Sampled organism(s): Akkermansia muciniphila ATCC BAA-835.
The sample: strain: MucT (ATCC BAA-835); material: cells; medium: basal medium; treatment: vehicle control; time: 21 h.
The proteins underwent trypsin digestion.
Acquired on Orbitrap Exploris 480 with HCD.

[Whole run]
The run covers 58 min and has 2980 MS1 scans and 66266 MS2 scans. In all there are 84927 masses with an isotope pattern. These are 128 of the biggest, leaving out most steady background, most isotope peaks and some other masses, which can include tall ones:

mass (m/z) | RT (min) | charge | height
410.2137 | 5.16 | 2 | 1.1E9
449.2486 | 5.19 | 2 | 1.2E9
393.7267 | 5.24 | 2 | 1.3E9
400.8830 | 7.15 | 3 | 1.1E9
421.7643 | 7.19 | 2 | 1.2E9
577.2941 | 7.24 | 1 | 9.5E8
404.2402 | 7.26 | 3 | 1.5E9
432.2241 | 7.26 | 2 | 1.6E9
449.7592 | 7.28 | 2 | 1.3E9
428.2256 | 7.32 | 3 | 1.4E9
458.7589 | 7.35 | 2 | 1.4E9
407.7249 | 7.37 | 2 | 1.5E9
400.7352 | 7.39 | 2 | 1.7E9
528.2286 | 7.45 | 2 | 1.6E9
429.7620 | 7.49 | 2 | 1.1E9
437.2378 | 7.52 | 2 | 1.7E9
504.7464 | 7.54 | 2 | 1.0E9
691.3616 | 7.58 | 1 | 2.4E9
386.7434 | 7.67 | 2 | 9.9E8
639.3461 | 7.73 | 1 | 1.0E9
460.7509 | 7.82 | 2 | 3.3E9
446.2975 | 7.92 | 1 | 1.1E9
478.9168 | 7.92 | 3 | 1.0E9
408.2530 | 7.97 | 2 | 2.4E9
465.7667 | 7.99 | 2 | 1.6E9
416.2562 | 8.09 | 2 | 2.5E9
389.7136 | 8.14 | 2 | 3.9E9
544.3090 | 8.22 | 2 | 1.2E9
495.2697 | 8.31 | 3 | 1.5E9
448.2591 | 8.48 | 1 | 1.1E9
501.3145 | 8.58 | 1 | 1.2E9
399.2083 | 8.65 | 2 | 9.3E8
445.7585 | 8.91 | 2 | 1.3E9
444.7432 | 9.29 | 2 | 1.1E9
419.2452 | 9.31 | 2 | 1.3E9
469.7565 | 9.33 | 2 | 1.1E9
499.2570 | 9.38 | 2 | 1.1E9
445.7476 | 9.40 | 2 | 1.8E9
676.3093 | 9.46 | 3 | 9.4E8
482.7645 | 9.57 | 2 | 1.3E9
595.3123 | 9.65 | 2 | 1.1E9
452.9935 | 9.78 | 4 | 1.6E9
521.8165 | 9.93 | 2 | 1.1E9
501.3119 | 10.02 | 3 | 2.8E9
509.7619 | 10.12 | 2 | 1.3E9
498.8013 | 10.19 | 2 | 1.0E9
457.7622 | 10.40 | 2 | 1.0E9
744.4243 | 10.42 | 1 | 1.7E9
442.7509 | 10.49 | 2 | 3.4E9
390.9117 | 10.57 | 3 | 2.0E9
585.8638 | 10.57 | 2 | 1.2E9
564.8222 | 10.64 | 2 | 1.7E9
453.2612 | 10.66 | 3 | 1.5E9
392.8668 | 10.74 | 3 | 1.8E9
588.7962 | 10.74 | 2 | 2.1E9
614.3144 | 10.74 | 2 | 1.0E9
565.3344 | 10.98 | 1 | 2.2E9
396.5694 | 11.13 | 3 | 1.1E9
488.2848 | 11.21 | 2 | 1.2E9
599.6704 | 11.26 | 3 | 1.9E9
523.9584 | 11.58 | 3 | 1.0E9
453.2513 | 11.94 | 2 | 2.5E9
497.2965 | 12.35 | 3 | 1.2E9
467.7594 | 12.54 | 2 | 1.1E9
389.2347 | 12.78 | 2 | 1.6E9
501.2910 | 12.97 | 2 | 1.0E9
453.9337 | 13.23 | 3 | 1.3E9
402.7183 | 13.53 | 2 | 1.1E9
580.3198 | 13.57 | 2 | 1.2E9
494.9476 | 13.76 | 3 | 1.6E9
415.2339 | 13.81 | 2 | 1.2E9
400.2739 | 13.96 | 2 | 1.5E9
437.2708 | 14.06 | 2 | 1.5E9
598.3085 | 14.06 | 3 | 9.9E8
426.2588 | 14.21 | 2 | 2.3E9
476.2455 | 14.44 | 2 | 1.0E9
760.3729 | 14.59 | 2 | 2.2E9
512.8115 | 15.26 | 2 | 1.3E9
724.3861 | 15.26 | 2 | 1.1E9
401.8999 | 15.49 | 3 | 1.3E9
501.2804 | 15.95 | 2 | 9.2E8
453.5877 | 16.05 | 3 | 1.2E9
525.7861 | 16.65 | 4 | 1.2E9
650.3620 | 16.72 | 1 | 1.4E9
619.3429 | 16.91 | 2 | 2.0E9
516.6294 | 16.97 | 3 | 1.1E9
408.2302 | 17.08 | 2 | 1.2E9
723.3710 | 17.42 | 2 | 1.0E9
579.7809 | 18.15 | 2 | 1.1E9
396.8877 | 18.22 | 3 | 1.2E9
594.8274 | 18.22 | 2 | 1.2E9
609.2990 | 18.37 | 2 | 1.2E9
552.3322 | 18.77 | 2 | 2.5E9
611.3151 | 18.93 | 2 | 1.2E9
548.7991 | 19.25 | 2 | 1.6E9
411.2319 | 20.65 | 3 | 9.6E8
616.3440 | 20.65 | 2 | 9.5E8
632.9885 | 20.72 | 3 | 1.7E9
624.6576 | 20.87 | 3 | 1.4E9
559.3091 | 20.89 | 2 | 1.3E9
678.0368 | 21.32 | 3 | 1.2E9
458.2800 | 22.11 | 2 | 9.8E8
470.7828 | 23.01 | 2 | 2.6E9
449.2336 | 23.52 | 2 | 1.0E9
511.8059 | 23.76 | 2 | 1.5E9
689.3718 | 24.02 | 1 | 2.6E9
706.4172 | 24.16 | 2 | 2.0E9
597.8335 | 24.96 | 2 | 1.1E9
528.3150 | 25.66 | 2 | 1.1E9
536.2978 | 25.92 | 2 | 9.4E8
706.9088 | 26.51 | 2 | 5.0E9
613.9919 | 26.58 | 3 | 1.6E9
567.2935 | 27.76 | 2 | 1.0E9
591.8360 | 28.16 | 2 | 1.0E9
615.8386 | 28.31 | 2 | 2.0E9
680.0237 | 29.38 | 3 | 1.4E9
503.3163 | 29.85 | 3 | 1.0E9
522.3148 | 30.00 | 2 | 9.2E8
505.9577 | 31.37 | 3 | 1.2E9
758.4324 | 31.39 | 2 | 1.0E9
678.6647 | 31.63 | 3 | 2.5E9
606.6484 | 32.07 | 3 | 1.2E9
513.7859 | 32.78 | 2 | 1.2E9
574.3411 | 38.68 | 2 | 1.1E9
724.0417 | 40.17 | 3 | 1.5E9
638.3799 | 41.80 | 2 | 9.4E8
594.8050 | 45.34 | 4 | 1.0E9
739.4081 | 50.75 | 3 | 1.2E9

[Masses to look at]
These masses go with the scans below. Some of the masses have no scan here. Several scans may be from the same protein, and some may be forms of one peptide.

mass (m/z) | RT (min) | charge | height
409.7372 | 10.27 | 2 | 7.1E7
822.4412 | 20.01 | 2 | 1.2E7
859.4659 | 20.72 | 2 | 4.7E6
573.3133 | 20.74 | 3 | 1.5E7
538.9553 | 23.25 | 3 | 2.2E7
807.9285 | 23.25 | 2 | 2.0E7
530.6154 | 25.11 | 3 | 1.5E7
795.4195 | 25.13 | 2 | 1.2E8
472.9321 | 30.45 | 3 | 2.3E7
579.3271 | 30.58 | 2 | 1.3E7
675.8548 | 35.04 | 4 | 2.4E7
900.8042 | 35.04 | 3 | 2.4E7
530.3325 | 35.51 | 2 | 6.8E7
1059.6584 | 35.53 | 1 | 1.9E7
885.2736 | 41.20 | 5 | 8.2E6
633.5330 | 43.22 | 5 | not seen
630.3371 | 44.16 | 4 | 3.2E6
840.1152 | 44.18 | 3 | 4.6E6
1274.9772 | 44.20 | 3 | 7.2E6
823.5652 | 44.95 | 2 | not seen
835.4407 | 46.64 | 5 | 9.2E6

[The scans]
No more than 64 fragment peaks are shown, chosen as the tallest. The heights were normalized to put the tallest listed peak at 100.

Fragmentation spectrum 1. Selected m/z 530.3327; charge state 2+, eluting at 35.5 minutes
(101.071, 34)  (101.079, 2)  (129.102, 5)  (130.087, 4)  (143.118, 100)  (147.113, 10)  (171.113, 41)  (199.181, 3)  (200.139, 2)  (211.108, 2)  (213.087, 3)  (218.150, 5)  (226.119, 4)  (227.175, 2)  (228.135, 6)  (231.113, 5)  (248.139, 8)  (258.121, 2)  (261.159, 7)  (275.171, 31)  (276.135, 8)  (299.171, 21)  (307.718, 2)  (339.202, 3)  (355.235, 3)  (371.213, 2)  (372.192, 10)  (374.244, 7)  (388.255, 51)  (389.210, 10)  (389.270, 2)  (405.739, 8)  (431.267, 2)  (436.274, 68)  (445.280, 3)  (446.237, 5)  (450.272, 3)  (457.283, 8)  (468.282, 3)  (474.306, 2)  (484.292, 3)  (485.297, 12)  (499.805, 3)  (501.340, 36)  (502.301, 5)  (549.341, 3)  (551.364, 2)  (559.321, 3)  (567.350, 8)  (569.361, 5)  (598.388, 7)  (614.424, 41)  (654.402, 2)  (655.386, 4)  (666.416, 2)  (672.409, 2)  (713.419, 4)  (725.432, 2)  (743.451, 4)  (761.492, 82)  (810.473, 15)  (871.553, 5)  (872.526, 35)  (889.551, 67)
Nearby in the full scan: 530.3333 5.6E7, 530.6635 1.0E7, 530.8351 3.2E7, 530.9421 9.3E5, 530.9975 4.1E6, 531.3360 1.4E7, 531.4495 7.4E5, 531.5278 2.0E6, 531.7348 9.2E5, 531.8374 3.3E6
Assignment: AVQFLILGAK
Chance of being right: 0.99
Protein: ATPase associated with various cellular activities AAA_3 (Amuc_2119, B2UPQ0)
Fragment assignments: 143.118 [a2] | 761.492 [y7] | 889.551 [y8] | 388.255 [y4] | 614.424 [y6] | 171.113 [b2] | 501.340 [y5] | 872.526 [y8-NH3] | 101.071 [Imm-Q] | 275.171 [y3] | 299.171 [b3] | 147.113 [y1] | 248.139 [QF-CO internal] | 276.135 [QF internal] | 374.244 [FLI internal] | 261.159 [FL internal] | 228.135 [VQ internal] | 502.301 [QFLI internal] | 129.102 [y1-H2O] | 446.237 [b4] | 218.150 [y2] | 130.087 [y1-NH3] | 655.386 [b6-NH3] | 445.280 [y8++] | 355.235 [ILGA internal] | 559.321 [b5] | 199.181 [LI-CO internal] | 654.402 [b6-H2O] | 307.718 [y6++] | 672.409 [b6] | 200.139 [y2-H2O] | 227.175 [LI internal]

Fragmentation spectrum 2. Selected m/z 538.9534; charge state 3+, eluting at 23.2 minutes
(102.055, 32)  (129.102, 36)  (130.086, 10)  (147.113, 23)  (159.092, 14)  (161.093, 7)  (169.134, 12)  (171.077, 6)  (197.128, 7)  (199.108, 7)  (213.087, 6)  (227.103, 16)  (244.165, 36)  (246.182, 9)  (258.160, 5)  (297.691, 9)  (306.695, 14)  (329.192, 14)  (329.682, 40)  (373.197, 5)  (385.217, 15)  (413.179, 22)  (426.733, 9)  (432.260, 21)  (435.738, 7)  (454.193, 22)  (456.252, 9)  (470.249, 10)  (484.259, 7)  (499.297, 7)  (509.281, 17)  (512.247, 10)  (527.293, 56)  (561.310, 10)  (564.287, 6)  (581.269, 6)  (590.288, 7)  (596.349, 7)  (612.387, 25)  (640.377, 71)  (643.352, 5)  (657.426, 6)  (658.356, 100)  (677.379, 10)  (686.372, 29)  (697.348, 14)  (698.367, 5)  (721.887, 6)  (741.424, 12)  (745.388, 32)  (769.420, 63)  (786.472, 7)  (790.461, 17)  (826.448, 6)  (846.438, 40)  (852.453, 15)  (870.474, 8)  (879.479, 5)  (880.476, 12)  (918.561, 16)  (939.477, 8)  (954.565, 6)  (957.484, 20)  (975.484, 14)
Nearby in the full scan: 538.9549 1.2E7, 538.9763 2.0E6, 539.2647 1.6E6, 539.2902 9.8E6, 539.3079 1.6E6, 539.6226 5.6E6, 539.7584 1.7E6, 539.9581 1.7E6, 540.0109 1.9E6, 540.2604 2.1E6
Assignment: ATRPTLETSPEWVK
Chance of being right: 0.99
Protein: ATPase associated with various cellular activities AAA_3 (Amuc_2119, B2UPQ0)
Fragment assignments: 658.356 [y5] | 640.377 [b6] | 769.420 [b7] | 527.293 [b5] | 846.438 [y7] | 329.682 [y5++] | 129.102 [y1-H2O] | 745.388 [y6] | 102.055 [Imm-E] | 612.387 [a6] | 147.113 [y1] | 413.179 [PEW internal] | 432.260 [y3] | 509.281 [b5-H2O] | 227.103 [PE internal] | 385.217 [b7++] | 852.453 [b8-H2O] | 159.092 [Imm-W] | 329.192 [b3] | 975.484 [y8] | 741.424 [a7] | 130.086 [y1-NH3] | 512.247 [PEWV internal] | 470.249 [b9-H2O++] | 561.310 [y4] | 246.182 [y2] | 426.733 [b8-H2O++] | 870.474 [b8] | 199.108 [PT internal] | 499.297 [a5] | 435.738 [b8++] | 721.887 [y12++] | 373.197 [y6++]
Another precursor seems to contribute: RYPFLLKPGPSDPK, 3+, precursor 538.97. Ions: 244.165 [y2] | 677.379 [b5] | 697.348 [y7] | 790.461 [b6] | 918.561 [b7]

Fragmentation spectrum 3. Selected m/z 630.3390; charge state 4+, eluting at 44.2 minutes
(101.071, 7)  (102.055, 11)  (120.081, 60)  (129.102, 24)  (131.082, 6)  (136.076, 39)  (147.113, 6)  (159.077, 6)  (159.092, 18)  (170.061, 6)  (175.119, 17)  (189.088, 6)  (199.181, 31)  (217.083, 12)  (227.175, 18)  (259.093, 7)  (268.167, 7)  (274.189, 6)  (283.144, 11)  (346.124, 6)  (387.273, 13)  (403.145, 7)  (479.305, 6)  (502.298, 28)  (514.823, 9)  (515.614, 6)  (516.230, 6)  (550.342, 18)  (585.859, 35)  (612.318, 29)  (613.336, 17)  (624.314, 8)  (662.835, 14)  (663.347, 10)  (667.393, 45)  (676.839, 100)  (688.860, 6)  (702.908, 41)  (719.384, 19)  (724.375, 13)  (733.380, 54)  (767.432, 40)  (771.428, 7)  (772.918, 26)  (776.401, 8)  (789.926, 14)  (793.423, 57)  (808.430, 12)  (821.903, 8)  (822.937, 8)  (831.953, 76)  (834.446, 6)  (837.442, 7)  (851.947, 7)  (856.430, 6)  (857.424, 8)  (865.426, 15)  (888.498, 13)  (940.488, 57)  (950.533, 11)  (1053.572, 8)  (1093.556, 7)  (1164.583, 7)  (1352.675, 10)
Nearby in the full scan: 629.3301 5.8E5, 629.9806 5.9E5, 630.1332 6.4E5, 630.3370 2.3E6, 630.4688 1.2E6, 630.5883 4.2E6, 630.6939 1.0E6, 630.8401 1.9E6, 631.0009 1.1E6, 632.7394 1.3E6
Assignment: SEELKHILSGEEIIFYQDLVR
Chance of being right: 0.99
Protein: ATPase associated with various cellular activities AAA_3 (Amuc_2119, B2UPQ0)
Fragment assignments: 676.839 [b12++] | 120.081 [Imm-F] | 793.423 [y6] | 940.488 [y7] | 733.380 [b13++] | 136.076 [Imm-Y] | 199.181 [IL-CO internal] | 612.318 [b11++] | 502.298 [y4] | 227.175 [IL internal] | 613.336 [y5-NH3] | 175.119 [y1] | 789.926 [b14++] | 387.273 [y3] | 724.375 [b6] | 217.083 [b2] | 102.055 [Imm-E] | 950.533 [b8] | 1352.675 [b12] | 1053.572 [y8] | 776.401 [y6-NH3] | 259.093 [EE internal] | 101.071 [Imm-Q] | 403.145 [SGEE internal] | 837.442 [b7] | 189.088 [a2] | 346.124 [b3] | 274.189 [y2]

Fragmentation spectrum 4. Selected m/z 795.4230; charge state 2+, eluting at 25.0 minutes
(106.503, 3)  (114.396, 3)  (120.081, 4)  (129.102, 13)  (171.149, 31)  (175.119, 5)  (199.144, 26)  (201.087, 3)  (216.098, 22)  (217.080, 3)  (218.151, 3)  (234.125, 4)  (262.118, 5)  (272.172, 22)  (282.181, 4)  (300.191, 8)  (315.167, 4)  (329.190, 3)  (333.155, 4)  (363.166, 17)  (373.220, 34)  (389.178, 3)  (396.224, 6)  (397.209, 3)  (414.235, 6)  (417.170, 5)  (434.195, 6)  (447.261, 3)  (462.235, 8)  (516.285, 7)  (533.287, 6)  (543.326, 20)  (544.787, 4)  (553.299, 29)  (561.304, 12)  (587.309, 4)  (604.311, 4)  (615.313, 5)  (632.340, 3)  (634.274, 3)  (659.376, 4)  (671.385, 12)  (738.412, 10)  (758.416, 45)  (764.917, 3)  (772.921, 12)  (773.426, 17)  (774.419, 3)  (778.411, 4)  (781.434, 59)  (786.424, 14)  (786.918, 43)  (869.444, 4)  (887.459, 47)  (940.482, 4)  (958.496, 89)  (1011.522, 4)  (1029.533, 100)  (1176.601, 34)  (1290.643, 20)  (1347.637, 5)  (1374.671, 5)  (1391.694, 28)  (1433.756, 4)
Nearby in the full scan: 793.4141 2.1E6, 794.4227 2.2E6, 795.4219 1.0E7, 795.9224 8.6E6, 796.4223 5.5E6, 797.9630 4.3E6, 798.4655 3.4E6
Assignment: VVTNFAAESQGITPR
Chance of being right: 0.99
Protein: ATPase associated with various cellular activities AAA_3 (Amuc_2119, B2UPQ0)
Fragment assignments: 1029.533 [y10] | 958.496 [y9] | 887.459 [y8] | 758.416 [y7] | 373.220 [y3] | 1176.601 [y11] | 171.149 [a2] | 1391.694 [y13] | 199.144 [b2] | 272.172 [y2] | 216.098 [TN internal] | 1290.643 [y12] | 543.326 [y5] | 363.166 [TNF internal] | 671.385 [y6] | 561.304 [b5] | 462.235 [VTNF internal] | 300.191 [b3] | 396.224 [b4-H2O] | 414.235 [b4] | 1374.671 [y13-NH3] | 175.119 [y1] | 262.118 [NF internal] | 615.313 [b6-NH3] | 333.155 [NFA internal] | 234.125 [NF-CO internal] | 282.181 [b3-H2O] | 869.444 [y8-H2O] | 1011.522 [y10-H2O] | 940.482 [y9-H2O] | 120.081 [Imm-F] | 315.167 [VTN internal] | 217.080 [ES internal] | 632.340 [b6] | 201.087 [AE internal] | 397.209 [b4-NH3]

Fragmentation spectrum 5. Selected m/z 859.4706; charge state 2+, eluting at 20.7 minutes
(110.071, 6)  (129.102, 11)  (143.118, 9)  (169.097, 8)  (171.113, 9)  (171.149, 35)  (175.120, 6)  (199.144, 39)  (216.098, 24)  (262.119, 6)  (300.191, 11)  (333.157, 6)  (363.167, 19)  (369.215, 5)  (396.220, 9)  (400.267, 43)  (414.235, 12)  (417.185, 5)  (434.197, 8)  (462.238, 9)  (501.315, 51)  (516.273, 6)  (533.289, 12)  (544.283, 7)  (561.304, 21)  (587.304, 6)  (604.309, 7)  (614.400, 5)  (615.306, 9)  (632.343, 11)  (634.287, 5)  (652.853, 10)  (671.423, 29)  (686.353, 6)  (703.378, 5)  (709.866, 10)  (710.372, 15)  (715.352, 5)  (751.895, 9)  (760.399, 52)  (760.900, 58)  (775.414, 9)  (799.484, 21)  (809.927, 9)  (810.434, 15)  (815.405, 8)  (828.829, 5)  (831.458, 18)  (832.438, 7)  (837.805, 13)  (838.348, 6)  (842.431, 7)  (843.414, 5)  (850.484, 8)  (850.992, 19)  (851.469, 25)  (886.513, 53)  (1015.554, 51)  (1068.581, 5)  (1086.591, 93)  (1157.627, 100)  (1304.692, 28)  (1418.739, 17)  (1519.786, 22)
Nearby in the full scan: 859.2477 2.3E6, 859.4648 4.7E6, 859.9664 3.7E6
Against scan 4, this peptide measures about 128.10 Da heavier. The peaks in common include scan 4's b2, b3, b4, b5 and b6. Shifted by that mass: that scan's y2 to 400.267 (y3 here), y3 to 501.315 (y4 here), y5 to 671.423 (y6 here), y6 to 799.484 (y7 here), y7 to 886.513 (y8 here).
Assignment: VVTNFAAESQGITPRK
Chance of being right: 0.99
Protein: ATPase associated with various cellular activities AAA_3 (Amuc_2119, B2UPQ0)
Fragment assignments: 1157.627 [y11] | 1086.591 [y10] | 760.900 [y14++ iso1] | 886.513 [y8] | 760.399 [y14++] | 1015.554 [y9] | 501.315 [y4] | 400.267 [y3] | 199.144 [b2] | 171.149 [a2] | 671.423 [y6] | 1304.692 [y12] | 216.098 [TN internal] | 1519.786 [y14] | 799.484 [y7] | 561.304 [b5] | 363.167 [TNF internal] | 1418.739 [y13] | 810.434 [y15++ iso1] | 414.235 [b4] | 632.343 [b6] | 129.102 [y1-H2O] | 300.191 [b3] | 652.853 [y12++] | 462.238 [VTNF internal] | 809.927 [y15++] | 143.118 [GI-CO internal] | 396.220 [b4-H2O] | 171.113 [GI internal] | 333.157 [NFA internal] | 262.119 [NF internal] | 686.353 [b7-NH3] | 1068.581 [y10-H2O] | 703.378 [b7] | 369.215 [GITP internal] | 614.400 [y5]

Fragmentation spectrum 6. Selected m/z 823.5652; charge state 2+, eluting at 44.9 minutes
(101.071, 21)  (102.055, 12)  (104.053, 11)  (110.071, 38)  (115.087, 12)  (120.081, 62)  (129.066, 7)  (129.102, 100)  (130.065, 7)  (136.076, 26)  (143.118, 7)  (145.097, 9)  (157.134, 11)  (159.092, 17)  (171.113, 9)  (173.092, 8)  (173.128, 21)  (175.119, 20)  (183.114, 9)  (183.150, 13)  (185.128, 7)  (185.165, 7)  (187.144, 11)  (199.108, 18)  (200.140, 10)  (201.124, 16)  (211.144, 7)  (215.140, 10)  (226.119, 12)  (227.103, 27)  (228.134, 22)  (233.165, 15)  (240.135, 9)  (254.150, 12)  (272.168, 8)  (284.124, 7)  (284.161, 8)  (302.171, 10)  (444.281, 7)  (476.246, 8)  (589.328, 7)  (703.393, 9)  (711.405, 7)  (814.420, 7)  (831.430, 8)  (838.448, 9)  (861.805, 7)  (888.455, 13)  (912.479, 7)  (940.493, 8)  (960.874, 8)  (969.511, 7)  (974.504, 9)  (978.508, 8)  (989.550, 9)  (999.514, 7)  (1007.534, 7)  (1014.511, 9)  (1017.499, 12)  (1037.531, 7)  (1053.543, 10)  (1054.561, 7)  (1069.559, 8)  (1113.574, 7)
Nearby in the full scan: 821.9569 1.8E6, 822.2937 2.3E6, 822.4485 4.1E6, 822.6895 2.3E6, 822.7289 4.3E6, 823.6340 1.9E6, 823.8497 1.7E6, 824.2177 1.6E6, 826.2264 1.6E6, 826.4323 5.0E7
Assignment: unidentified

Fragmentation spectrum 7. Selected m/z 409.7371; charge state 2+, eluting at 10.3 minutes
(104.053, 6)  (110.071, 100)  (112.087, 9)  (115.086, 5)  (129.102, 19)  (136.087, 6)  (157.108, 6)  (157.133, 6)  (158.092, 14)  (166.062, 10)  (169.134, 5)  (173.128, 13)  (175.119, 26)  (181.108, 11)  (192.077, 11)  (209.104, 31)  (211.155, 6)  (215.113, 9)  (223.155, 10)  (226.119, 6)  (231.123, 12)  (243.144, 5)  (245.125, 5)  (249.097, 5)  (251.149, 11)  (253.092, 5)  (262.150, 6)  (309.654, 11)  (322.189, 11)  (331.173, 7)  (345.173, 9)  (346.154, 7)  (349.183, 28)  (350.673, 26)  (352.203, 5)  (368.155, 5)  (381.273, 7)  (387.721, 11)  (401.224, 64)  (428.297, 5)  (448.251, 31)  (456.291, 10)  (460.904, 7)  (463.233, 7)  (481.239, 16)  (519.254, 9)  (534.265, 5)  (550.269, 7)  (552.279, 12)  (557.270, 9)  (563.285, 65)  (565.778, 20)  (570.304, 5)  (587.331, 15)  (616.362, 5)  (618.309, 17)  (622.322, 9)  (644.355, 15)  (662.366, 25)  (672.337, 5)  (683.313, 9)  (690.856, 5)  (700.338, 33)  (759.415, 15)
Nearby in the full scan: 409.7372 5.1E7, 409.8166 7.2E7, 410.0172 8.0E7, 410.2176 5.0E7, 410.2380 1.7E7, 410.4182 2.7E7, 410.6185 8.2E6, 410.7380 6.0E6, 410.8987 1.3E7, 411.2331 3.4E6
Assignment: RVTVMGR
Chance of being right: 0.98
Protein: ATPase associated with various cellular activities AAA_3 (Amuc_2119, B2UPQ0)
Fragment assignments: 401.224 [p-NH3++] | 175.119 [y1] | 662.366 [y6] | 587.331 [b5] | 644.355 [b6] | 158.092 [y1-NH3] | 456.291 [b4] | 345.173 [y3-H2O] | 215.113 [y2-NH3] | 112.087 [Imm-R-NH3] | 346.154 [y3-NH3] | 157.108 [y1-H2O] | 104.053 [Imm-M] | 616.362 [a6] | 570.304 [b5-NH3] | 428.297 [a4]
Another precursor seems to contribute: IAHLTEHLSTNKHDVSSR, 5+, precursor 409.82. Ions: 262.150 [y2] | 322.189 [b3] | 349.183 [y3] | 448.251 [y4] | 700.338 [y6]

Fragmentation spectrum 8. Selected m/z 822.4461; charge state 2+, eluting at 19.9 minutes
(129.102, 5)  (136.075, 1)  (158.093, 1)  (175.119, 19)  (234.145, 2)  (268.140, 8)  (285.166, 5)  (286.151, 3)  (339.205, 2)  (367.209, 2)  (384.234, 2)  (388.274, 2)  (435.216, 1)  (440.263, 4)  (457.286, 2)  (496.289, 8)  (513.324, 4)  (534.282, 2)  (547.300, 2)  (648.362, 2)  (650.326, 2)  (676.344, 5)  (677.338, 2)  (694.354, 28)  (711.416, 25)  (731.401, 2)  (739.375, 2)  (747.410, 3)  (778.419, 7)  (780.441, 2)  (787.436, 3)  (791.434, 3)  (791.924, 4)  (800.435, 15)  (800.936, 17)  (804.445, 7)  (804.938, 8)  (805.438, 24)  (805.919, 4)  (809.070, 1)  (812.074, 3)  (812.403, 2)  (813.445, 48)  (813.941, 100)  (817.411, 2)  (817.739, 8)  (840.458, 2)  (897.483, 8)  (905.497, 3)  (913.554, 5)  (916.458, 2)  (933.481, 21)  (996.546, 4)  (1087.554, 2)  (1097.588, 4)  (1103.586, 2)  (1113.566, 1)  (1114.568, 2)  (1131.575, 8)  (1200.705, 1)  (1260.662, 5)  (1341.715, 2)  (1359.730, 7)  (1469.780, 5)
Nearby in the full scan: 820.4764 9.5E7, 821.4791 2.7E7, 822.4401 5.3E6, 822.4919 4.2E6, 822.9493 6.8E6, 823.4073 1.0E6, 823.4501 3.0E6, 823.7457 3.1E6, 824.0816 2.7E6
Assignment: QRVYTVGEPTPLQR
Chance of being right: 0.99
Protein: threonine ammonia-lyase (Amuc_0585, B2UPE5)
Fragment assignments: 813.941 [p-NH3++] | 813.445 [p-H2O++] | 711.416 [y6] | 933.481 [b8] | 175.119 [y1] | 897.483 [y8] | 496.289 [y4-NH3] | 268.140 [b2-NH3] | 1131.575 [b10] | 804.445 [b7] | 1359.730 [y12] | 1469.780 [b13] | 285.166 [b2] | 1260.662 [y11] | 1097.588 [y10] | 996.546 [y9] | 286.151 [y2-NH3] | 747.410 [b6] | 367.209 [b3-NH3] | 339.205 [PLQ internal] | 1341.715 [b12] | 1114.568 [b10-NH3] | 547.300 [b4] | 916.458 [b8-NH3] | 1103.586 [a10] | 840.458 [y7] | 384.234 [b3] | 136.075 [Imm-Y] | 158.093 [y1-NH3] | 1113.566 [b10-H2O]

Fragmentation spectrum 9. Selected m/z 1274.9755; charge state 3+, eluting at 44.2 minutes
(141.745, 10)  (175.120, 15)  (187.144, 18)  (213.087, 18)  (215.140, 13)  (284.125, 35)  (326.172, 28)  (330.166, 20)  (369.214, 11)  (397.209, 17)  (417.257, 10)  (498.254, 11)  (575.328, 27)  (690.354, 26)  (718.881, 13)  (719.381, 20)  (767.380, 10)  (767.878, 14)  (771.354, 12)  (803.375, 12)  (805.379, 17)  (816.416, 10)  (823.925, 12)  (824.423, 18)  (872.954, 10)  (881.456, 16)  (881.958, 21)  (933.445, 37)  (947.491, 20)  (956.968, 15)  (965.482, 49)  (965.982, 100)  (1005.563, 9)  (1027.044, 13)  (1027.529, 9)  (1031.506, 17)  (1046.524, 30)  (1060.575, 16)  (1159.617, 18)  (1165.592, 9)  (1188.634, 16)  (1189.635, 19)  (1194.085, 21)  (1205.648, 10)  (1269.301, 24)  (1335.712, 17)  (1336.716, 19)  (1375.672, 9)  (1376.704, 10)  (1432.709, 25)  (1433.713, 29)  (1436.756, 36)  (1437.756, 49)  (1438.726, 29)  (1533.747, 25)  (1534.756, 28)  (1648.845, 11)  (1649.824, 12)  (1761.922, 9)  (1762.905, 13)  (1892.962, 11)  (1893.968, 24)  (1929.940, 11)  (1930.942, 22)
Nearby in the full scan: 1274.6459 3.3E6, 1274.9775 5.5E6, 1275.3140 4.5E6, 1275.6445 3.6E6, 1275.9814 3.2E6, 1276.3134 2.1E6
Assignment: TLDLSFNRIQFTPDLMPADITGTDIIQDDSAGGKR selected as M+1
Chance of being right: 0.90
Protein: ATPase associated with various cellular activities AAA_3 (Amuc_2119, B2UPQ0)
Fragment assignments: 965.982 [y19++ iso1] | 1437.756 [b12 iso1] | 965.482 [y19++] | 933.445 [y9] | 1436.756 [b12] | 284.125 [PAD internal] | 1046.524 [y10] | 1433.713 [y14 iso1] | 326.172 [PDL internal] | 1534.756 [y15 iso1] | 575.328 [y6] | 690.354 [y7] | 1432.709 [y14] | 1533.747 [y15] | 1893.968 [b16 iso1] | 1930.942 [y19 iso1] | 881.958 [b15++ iso1] | 330.166 [b3] | 719.381 [b12++ iso1] | 947.491 [b8] | 1336.716 [b11 iso1] | 1189.635 [b10 iso1] | 824.423 [y16++ iso1] | 187.144 [a2] | 1159.617 [y11] | 213.087 [PD internal] | 397.209 [PADI internal] | 805.379 [y8] | 1335.712 [b11] | 881.456 [b15++] | 1188.634 [b10] | 1060.575 [b9] | 175.120 [y1] | 956.968 [y19-NH3++] | 767.878 [y15++ iso1] | 215.140 [b2] | 718.881 [b12++] | 823.925 [y16++] | 498.254 [PADIT internal] | 1892.962 [b16] | 1929.940 [y19] | 1648.845 [b14] | 816.416 [b14-NH3++] | 767.380 [y15++] | 872.954 [b15-NH3++] | 417.257 [y4] | 1375.672 [y13] | 1761.922 [b15]

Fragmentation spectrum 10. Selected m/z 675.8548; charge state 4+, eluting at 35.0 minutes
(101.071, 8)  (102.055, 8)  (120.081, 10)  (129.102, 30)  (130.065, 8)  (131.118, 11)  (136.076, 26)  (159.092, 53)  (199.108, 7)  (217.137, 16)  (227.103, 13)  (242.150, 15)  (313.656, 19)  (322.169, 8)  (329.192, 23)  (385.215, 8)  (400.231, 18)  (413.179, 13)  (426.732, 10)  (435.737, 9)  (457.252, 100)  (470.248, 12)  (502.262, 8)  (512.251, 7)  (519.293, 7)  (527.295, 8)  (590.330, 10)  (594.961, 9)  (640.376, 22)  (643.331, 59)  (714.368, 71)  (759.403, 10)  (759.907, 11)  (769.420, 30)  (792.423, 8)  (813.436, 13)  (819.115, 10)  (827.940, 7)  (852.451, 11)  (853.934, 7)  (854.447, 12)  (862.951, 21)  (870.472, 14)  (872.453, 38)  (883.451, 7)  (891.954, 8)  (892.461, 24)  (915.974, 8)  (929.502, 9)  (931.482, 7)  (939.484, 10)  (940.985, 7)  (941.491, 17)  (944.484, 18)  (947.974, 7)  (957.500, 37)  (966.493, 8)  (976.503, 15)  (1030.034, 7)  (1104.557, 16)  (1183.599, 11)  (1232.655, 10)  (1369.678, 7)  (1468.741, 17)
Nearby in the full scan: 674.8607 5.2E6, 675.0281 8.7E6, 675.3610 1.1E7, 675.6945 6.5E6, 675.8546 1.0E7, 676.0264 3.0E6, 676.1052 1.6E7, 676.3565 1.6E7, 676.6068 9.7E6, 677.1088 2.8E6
Against scan 2, this peptide measures about 1085.55 Da heavier. Shared peaks include scan 2's b3, b5, b6, b7, b7++, b8 and b8++. Shifted by that mass, divided by the ion's charge: scan 2's y1 to 1232.655 (y11 here), y5++ to 872.453 (y15++ here), y6++ to 915.974 (y16++ here).
Assignment: ATRPTLETSPEWVKQYVAWGAGPR
Chance of being right: 0.99
Protein: ATPase associated with various cellular activities AAA_3 (Amuc_2119, B2UPQ0)
Fragment assignments: 457.252 [y5] | 714.368 [y7] | 643.331 [y6] | 159.092 [Imm-W] | 872.453 [y15++] | 957.500 [b9] | 769.420 [b7] | 136.076 [Imm-Y] | 329.192 [b3] | 640.376 [b6] | 862.951 [b15++] | 313.656 [y6-NH3++] | 400.231 [y4] | 944.484 [b16++] | 1468.741 [b13] | 1104.557 [y10] | 976.503 [y9] | 870.472 [b8] | 813.436 [y8] | 227.103 [PE internal] | 413.179 [PEW internal] | 854.447 [b15-NH3++] | 470.248 [b9-H2O++] | 1183.599 [b11] | 759.907 [y13++ iso1] | 852.451 [b8-H2O] | 939.484 [b9-H2O] | 1232.655 [y11] | 426.732 [b8-H2O++] | 759.403 [y13++] | 435.737 [b8++] | 929.502 [a9] | 527.295 [b5] | 915.974 [y16++] | 322.169 [y6++] | 101.071 [Imm-Q] | 385.215 [b7++] | 966.493 [y17++] | 102.055 [Imm-E] | 512.251 [PEWV internal] | 199.108 [PT internal] | 1369.678 [b12] | 519.293 [VKQY internal]

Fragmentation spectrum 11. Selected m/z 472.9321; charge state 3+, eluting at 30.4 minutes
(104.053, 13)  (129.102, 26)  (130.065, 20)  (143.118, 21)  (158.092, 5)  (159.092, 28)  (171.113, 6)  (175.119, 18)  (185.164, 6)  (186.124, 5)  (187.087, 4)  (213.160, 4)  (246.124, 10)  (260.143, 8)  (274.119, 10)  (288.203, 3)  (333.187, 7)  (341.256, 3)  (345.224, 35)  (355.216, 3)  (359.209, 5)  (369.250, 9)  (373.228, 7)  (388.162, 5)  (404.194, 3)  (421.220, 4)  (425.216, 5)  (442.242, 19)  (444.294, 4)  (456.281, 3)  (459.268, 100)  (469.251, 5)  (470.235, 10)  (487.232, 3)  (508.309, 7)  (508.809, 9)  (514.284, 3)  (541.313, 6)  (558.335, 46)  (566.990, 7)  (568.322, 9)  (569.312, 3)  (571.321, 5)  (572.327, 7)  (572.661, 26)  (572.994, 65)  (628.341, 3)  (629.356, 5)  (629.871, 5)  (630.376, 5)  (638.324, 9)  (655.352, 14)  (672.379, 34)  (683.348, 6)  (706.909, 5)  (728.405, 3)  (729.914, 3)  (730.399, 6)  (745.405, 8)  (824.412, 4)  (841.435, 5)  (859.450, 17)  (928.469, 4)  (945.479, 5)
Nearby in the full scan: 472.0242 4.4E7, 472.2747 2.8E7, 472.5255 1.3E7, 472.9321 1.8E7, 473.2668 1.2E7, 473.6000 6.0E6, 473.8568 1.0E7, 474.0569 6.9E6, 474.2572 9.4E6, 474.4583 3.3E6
Assignment: MKLVSWNVNGLR
Chance of being right: 0.99
Protein: Exodeoxyribonuclease III Xth (Amuc_0958, B2UQQ5)
Fragment assignments: 459.268 [y4] | 558.335 [y5] | 345.224 [y3] | 672.379 [y6] | 159.092 [Imm-W] | 143.118 [GL-CO internal] | 442.242 [y4-NH3] | 175.119 [y1] | 859.450 [b7] | 655.352 [y6-NH3] | 104.053 [Imm-M] | 274.119 [SW internal] | 246.124 [SW-CO internal] | 260.143 [b2] | 745.405 [b6] | 373.228 [b3] | 185.164 [LV-CO internal] | 541.313 [b5-H2O] | 171.113 [GL internal] | 841.435 [b7-H2O] | 158.092 [y1-NH3] | 388.162 [SWN internal] | 421.220 [b7-H2O++] | 928.469 [y8-NH3] | 213.160 [LV internal] | 355.216 [b3-H2O] | 288.203 [y2] | 341.256 [KLV internal] | 487.232 [VSWN internal]

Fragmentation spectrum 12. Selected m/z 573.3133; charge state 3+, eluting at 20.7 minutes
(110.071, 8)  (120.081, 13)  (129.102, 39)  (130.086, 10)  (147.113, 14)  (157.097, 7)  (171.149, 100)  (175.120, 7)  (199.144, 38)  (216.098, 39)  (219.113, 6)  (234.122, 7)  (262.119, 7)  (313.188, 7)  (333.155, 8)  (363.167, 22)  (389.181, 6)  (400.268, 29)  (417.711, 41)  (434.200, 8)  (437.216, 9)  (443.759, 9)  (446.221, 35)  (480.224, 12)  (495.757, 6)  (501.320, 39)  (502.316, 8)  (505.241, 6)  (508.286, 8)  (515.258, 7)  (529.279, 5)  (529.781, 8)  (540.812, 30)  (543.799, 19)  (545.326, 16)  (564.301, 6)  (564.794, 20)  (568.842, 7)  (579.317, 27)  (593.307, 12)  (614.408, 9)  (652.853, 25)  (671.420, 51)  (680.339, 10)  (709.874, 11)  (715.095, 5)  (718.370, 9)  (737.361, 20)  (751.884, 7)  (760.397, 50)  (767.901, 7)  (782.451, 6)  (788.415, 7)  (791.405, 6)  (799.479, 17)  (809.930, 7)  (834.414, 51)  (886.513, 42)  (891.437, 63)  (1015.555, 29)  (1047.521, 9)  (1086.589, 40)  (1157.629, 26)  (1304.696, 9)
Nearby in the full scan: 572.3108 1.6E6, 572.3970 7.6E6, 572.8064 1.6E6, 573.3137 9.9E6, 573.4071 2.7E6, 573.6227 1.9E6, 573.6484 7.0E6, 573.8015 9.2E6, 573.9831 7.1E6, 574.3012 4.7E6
The same neutral mass as scan 5, in a different charge state and at about the same time. Recurring here: scan 5's y8, y9, y10, y11, y12, y12++, y14++ and y15++.
Assignment: VVTNFAAESQGITPRK
Chance of being right: 0.99
Protein: ATPase associated with various cellular activities AAA_3 (Amuc_2119, B2UPQ0)
Fragment assignments: 171.149 [a2] | 671.420 [y6] | 760.397 [y14++] | 886.513 [y8] | 1086.589 [y10] | 501.320 [y4] | 129.102 [y1-H2O] | 216.098 [TN internal] | 199.144 [b2] | 1015.555 [y9] | 400.268 [y3] | 579.317 [y11++] | 1157.629 [y11] | 652.853 [y12++] | 363.167 [TNF internal] | 543.799 [y10++] | 799.479 [y7] | 147.113 [y1] | 120.081 [Imm-F] | 709.874 [y13++] | 130.086 [y1-NH3] | 1047.521 [b10] | 1304.696 [y12] | 443.759 [y8++] | 508.286 [y9++] | 333.155 [NFA internal] | 751.884 [y14-NH3++] | 234.122 [NF-CO internal] | 809.930 [y15++] | 262.119 [NF internal] | 219.113 [FA internal] | 782.451 [y7-NH3]
Another precursor seems to contribute: VGVGPGSICTTR, 2+, precursor 573.80. Ions: 157.097 [b2] | 175.120 [y1] | 313.188 [b4] | 480.224 [y4] | 593.307 [y5] | 680.339 [y6] | 737.361 [y7] | 834.414 [y8] | 891.437 [y9]

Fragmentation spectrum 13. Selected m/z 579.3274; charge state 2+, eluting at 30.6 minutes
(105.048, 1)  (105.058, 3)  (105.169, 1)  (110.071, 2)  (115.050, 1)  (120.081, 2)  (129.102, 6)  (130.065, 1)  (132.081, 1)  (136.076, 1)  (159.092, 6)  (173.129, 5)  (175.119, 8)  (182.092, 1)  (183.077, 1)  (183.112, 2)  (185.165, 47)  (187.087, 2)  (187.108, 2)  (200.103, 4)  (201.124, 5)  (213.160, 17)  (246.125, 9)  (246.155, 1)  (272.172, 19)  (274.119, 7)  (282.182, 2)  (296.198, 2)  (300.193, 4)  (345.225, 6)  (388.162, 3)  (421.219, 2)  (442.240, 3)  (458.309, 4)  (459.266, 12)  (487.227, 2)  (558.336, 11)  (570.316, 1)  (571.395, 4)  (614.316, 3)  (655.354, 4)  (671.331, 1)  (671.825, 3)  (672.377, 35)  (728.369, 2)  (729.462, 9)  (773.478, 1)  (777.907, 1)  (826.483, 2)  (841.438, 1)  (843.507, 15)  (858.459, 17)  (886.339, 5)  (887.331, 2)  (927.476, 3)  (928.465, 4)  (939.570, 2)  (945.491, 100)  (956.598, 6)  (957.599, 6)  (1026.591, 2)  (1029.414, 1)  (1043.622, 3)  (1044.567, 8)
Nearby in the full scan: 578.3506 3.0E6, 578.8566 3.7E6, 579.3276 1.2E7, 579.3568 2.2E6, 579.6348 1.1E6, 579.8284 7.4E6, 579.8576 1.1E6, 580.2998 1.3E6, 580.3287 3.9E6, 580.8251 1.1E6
Against scan 11, this peptide measures about 259.13 Da lighter. Recurring here: that scan's y1, y3, y4, y5 and y6.
Assignment: LVSWNVNGLR
Chance of being right: 0.99
Protein: Exodeoxyribonuclease III Xth (Amuc_0958, B2UQQ5)
Fragment assignments: 945.491 [y8] | 185.165 [a2] | 672.377 [y6] | 858.459 [y7] | 213.160 [b2] | 459.266 [y4] | 558.336 [y5] | 246.125 [SW-CO internal] | 1044.567 [y9] | 175.119 [y1] | 274.119 [SW internal] | 159.092 [Imm-W] | 345.225 [y3] | 655.354 [y6-NH3] | 300.193 [b3] | 928.465 [y8-NH3] | 388.162 [SWN internal] | 442.240 [y4-NH3] | 927.476 [y8-H2O] | 421.219 [y7-NH3++] | 187.108 [VS internal] | 487.227 [VSWN internal] | 282.182 [b3-H2O] | 841.438 [y7-NH3] | 570.316 [p-H2O++]
Another precursor seems to contribute: LSLNGTIIVAR, 2+, precursor 578.86. Ions: 201.124 [b2] | 246.155 [y2] | 458.309 [y4] | 571.395 [y5] | 729.462 [y7] | 843.507 [y8] | 1043.622 [y10]

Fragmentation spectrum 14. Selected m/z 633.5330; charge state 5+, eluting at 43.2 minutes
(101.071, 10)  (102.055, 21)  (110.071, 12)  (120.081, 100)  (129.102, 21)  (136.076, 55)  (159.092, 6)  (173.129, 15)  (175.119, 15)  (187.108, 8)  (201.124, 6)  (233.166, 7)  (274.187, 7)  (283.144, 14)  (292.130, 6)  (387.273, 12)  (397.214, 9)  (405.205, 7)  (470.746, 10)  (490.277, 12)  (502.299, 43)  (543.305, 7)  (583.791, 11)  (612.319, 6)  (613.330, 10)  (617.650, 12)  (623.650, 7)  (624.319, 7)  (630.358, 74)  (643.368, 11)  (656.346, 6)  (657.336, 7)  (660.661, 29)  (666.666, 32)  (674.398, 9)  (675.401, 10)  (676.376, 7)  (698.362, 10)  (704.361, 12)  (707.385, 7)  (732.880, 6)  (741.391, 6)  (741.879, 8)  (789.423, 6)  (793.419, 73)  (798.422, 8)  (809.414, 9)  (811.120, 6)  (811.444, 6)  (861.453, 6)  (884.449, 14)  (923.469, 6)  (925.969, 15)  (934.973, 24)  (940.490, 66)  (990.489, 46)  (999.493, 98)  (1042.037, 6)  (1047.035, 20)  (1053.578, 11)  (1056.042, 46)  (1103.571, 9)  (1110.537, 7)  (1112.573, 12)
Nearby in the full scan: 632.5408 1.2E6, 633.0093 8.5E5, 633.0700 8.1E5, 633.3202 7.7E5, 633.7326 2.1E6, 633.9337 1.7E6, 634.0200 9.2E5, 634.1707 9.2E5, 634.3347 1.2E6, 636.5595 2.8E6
Compared with scan 3, this peptide measures about 645.30 Da heavier. Recurring here: that scan's y1, y2, y3, y4, y6, y7 and y8. Shifted by that mass, divided by the ion's charge: that scan's b11++ to 934.973 (b17++ here), b12++ to 999.493 (b18++ here), b13++ to 1056.042 (b19++ here), b14++ to 1112.573 (b20++ here).
Assignment: ETTGTRSEELKHILSGEEIIFYQDLVR
Chance of being right: 0.99
Protein: ATPase associated with various cellular activities AAA_3 (Amuc_2119, B2UPQ0)
Fragment assignments: 120.081 [Imm-F] | 999.493 [b18++] | 630.358 [y5] | 793.419 [y6] | 940.490 [y7] | 136.076 [Imm-Y] | 1056.042 [b19++] | 990.489 [b18-H2O++] | 502.299 [y4] | 666.666 [b18+++] | 934.973 [b17++] | 102.055 [a1] | 1047.035 [b19-H2O++] | 173.129 [LS-CO internal] | 925.969 [b17-H2O++] | 175.119 [y1] | 387.273 [y3] | 704.361 [b19+++] | 1112.573 [b20++] | 110.071 [Imm-H] | 1053.578 [y8] | 101.071 [Imm-Q] | 613.330 [y5-NH3] | 470.746 [y7++] | 397.214 [y6++] | 1103.571 [b20-H2O++] | 798.422 [b14++] | 741.879 [b13++] | 274.187 [y2] | 623.650 [b17+++] | 789.423 [b14-H2O++] | 201.124 [LS internal] | 923.469 [y7-NH3] | 741.391 [y12++] | 292.130 [YQ internal] | 732.880 [b13-H2O++] | 861.453 [b16-H2O++]

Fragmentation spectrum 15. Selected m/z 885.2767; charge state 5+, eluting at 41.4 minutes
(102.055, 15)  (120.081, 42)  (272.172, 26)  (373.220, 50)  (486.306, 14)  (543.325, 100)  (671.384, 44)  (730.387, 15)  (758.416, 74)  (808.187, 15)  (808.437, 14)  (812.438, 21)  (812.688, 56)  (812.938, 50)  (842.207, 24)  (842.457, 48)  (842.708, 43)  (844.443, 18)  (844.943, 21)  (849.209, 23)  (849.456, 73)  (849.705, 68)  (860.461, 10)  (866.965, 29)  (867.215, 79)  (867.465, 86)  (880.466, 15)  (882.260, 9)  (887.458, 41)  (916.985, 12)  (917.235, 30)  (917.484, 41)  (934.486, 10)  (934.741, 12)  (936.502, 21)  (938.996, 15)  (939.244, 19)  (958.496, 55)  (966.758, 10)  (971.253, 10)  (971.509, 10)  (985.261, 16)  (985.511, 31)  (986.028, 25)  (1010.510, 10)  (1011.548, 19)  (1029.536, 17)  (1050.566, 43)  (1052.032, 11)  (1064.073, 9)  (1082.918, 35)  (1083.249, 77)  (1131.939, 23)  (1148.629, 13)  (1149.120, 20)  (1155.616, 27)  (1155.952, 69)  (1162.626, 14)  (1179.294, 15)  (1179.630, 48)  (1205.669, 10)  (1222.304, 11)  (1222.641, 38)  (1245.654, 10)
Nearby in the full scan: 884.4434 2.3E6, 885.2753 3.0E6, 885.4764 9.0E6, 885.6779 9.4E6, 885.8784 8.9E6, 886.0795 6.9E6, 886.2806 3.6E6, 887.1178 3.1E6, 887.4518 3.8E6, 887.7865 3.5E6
Compared with scan 4, the neutral mass is about 2832.52 Da heavier. The peaks in common include that scan's y2, y3, y5, y6, y7, y8, y9 and y10.
Assignment: AALQGSYIVRREDIDAIVEPVLMHRVVTNFAAESQGITPR
Chance of being right: 0.90
Protein: ATPase associated with various cellular activities AAA_3 (Amuc_2119, B2UPQ0)
Fragment assignments: 543.325 [y5] | 1083.249 [b29+++ iso1] | 758.416 [y7] | 1155.952 [b31+++ iso1] | 958.496 [y9] | 373.220 [y3] | 1179.630 [b32+++ iso1] | 671.384 [y6] | 1050.566 [b19++] | 120.081 [Imm-F] | 887.458 [y8] | 1222.641 [b33+++ iso1] | 1082.918 [b29+++] | 1155.616 [b31+++] | 272.172 [y2] | 986.028 [b18++] | 1131.939 [b30+++] | 936.502 [b17++] | 844.943 [b15++ iso1] | 1149.120 [b21++ iso1] | 844.443 [b15++] | 1029.536 [y10] | 102.055 [Imm-E] | 1179.294 [b32+++] | 730.387 [b13++] | 486.306 [y4] | 1148.629 [b21++] | 1222.304 [b33+++] | 1064.073 [y19++]

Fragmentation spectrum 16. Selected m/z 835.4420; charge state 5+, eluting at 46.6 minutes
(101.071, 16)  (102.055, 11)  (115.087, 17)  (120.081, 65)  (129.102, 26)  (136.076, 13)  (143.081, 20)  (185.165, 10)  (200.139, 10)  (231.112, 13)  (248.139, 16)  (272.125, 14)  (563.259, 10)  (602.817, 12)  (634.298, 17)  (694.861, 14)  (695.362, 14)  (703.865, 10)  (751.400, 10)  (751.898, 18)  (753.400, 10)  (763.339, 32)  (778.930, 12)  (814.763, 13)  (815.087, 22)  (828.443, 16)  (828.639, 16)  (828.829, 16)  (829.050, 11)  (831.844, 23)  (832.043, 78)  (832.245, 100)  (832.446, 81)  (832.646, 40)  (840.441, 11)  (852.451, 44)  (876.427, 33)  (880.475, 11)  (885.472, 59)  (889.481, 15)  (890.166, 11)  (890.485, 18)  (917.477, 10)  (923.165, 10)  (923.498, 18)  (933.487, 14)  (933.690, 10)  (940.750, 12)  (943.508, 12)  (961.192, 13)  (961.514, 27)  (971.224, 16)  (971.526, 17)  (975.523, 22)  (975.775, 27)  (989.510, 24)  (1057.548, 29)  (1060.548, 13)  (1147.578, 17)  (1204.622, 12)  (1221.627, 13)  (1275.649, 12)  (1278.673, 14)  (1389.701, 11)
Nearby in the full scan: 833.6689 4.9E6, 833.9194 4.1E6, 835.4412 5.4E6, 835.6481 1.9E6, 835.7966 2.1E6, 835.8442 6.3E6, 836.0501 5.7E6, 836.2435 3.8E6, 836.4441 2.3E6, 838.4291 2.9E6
Assignment: QFEFIRGPVFANIVLADEINRAPAKTQSALLEAMQER
Chance of being right: 0.90
Protein: ATPase associated with various cellular activities AAA_3 (Amuc_2119, B2UPQ0)
Fragment assignments: 832.245 [p-NH3^5 iso1] | 832.446 [p-NH3^5 iso2] | 832.043 [p-NH3^5] | 120.081 [Imm-F] | 885.472 [y24+++] | 852.451 [y23+++] | 832.646 [p-NH3^5 iso3] | 876.427 [y7] | 763.339 [y6] | 1057.548 [b9-NH3] | 989.510 [y8] | 831.844 [p-H2O^5] | 975.523 [b8] | 923.498 [y25+++ iso1] | 751.898 [b13-NH3++] | 890.485 [b24+++] | 634.298 [y5] | 1147.578 [y10] | 248.139 [a2] | 101.071 [a1] | 695.362 [b12-NH3++] | 694.861 [b12-H2O++] | 1221.627 [b10] | 1060.548 [y9] | 814.763 [y22+++] | 961.192 [y26+++] | 1275.649 [y11] | 1204.622 [b10-NH3] | 602.817 [b10-NH3++] | 102.055 [Imm-E] | 1389.701 [b12-NH3] | 703.865 [b12++] | 563.259 [y4] | 751.400 [b13-H2O++] | 923.165 [y25+++] | 200.139 [AK internal]

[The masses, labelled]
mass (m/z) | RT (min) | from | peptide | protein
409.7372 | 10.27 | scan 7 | RVTVMGR | ATPase associated with various cellular activities AAA_3 (B2UPQ0)
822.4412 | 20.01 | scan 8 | QRVYTVGEPTPLQR | threonine ammonia-lyase (B2UPE5)
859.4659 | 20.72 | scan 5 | VVTNFAAESQGITPRK | ATPase associated with various cellular activities AAA_3 (B2UPQ0)
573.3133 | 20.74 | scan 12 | VVTNFAAESQGITPRK | ATPase associated with various cellular activities AAA_3 (B2UPQ0)
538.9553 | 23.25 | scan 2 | ATRPTLETSPEWVK | ATPase associated with various cellular activities AAA_3 (B2UPQ0)
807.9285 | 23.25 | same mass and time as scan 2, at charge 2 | ATRPTLETSPEWVK | ATPase associated with various cellular activities AAA_3 (B2UPQ0)
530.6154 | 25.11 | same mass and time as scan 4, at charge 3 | VVTNFAAESQGITPR | ATPase associated with various cellular activities AAA_3 (B2UPQ0)
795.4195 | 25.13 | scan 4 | VVTNFAAESQGITPR | ATPase associated with various cellular activities AAA_3 (B2UPQ0)
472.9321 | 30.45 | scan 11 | MKLVSWNVNGLR | Exodeoxyribonuclease III Xth (B2UQQ5)
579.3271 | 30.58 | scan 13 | LVSWNVNGLR | Exodeoxyribonuclease III Xth (B2UQQ5)
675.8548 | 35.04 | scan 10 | ATRPTLETSPEWVKQYVAWGAGPR | ATPase associated with various cellular activities AAA_3 (B2UPQ0)
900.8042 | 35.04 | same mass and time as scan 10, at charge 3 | ATRPTLETSPEWVKQYVAWGAGPR | ATPase associated with various cellular activities AAA_3 (B2UPQ0)
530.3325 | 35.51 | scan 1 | AVQFLILGAK | ATPase associated with various cellular activities AAA_3 (B2UPQ0)
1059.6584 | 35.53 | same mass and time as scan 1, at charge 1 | AVQFLILGAK | ATPase associated with various cellular activities AAA_3 (B2UPQ0)
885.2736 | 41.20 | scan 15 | AALQGSYIVRREDIDAIVEPVLMHRVVTNFAAESQGITPR | ATPase associated with various cellular activities AAA_3 (B2UPQ0)
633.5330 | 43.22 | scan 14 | ETTGTRSEELKHILSGEEIIFYQDLVR | ATPase associated with various cellular activities AAA_3 (B2UPQ0)
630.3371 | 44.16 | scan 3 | SEELKHILSGEEIIFYQDLVR | ATPase associated with various cellular activities AAA_3 (B2UPQ0)
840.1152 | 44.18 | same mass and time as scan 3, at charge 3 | SEELKHILSGEEIIFYQDLVR | ATPase associated with various cellular activities AAA_3 (B2UPQ0)
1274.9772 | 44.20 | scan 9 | TLDLSFNRIQFTPDLMPADITGTDIIQDDSAGGKR selected as M+1 | ATPase associated with various cellular activities AAA_3 (B2UPQ0)
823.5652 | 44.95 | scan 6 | unlabelled | -
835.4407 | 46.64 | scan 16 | QFEFIRGPVFANIVLADEINRAPAKTQSALLEAMQER | ATPase associated with various cellular activities AAA_3 (B2UPQ0)

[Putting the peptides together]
- Scans 1, 2, 3, 4, 5, 7, 9, 10, 12, 14, 15 and 16: 11 peptides of ATPase associated with various cellular activities AAA_3 (Amuc_2119, B2UPQ0). These scans cover residues 74-152, 205-231, 249-282 and 285-325 of its 334 residues.
- Scans 11 and 13: 2 peptides of Exodeoxyribonuclease III Xth (Amuc_0958, B2UQQ5). These scans cover residues 1-12 of its 253 residues.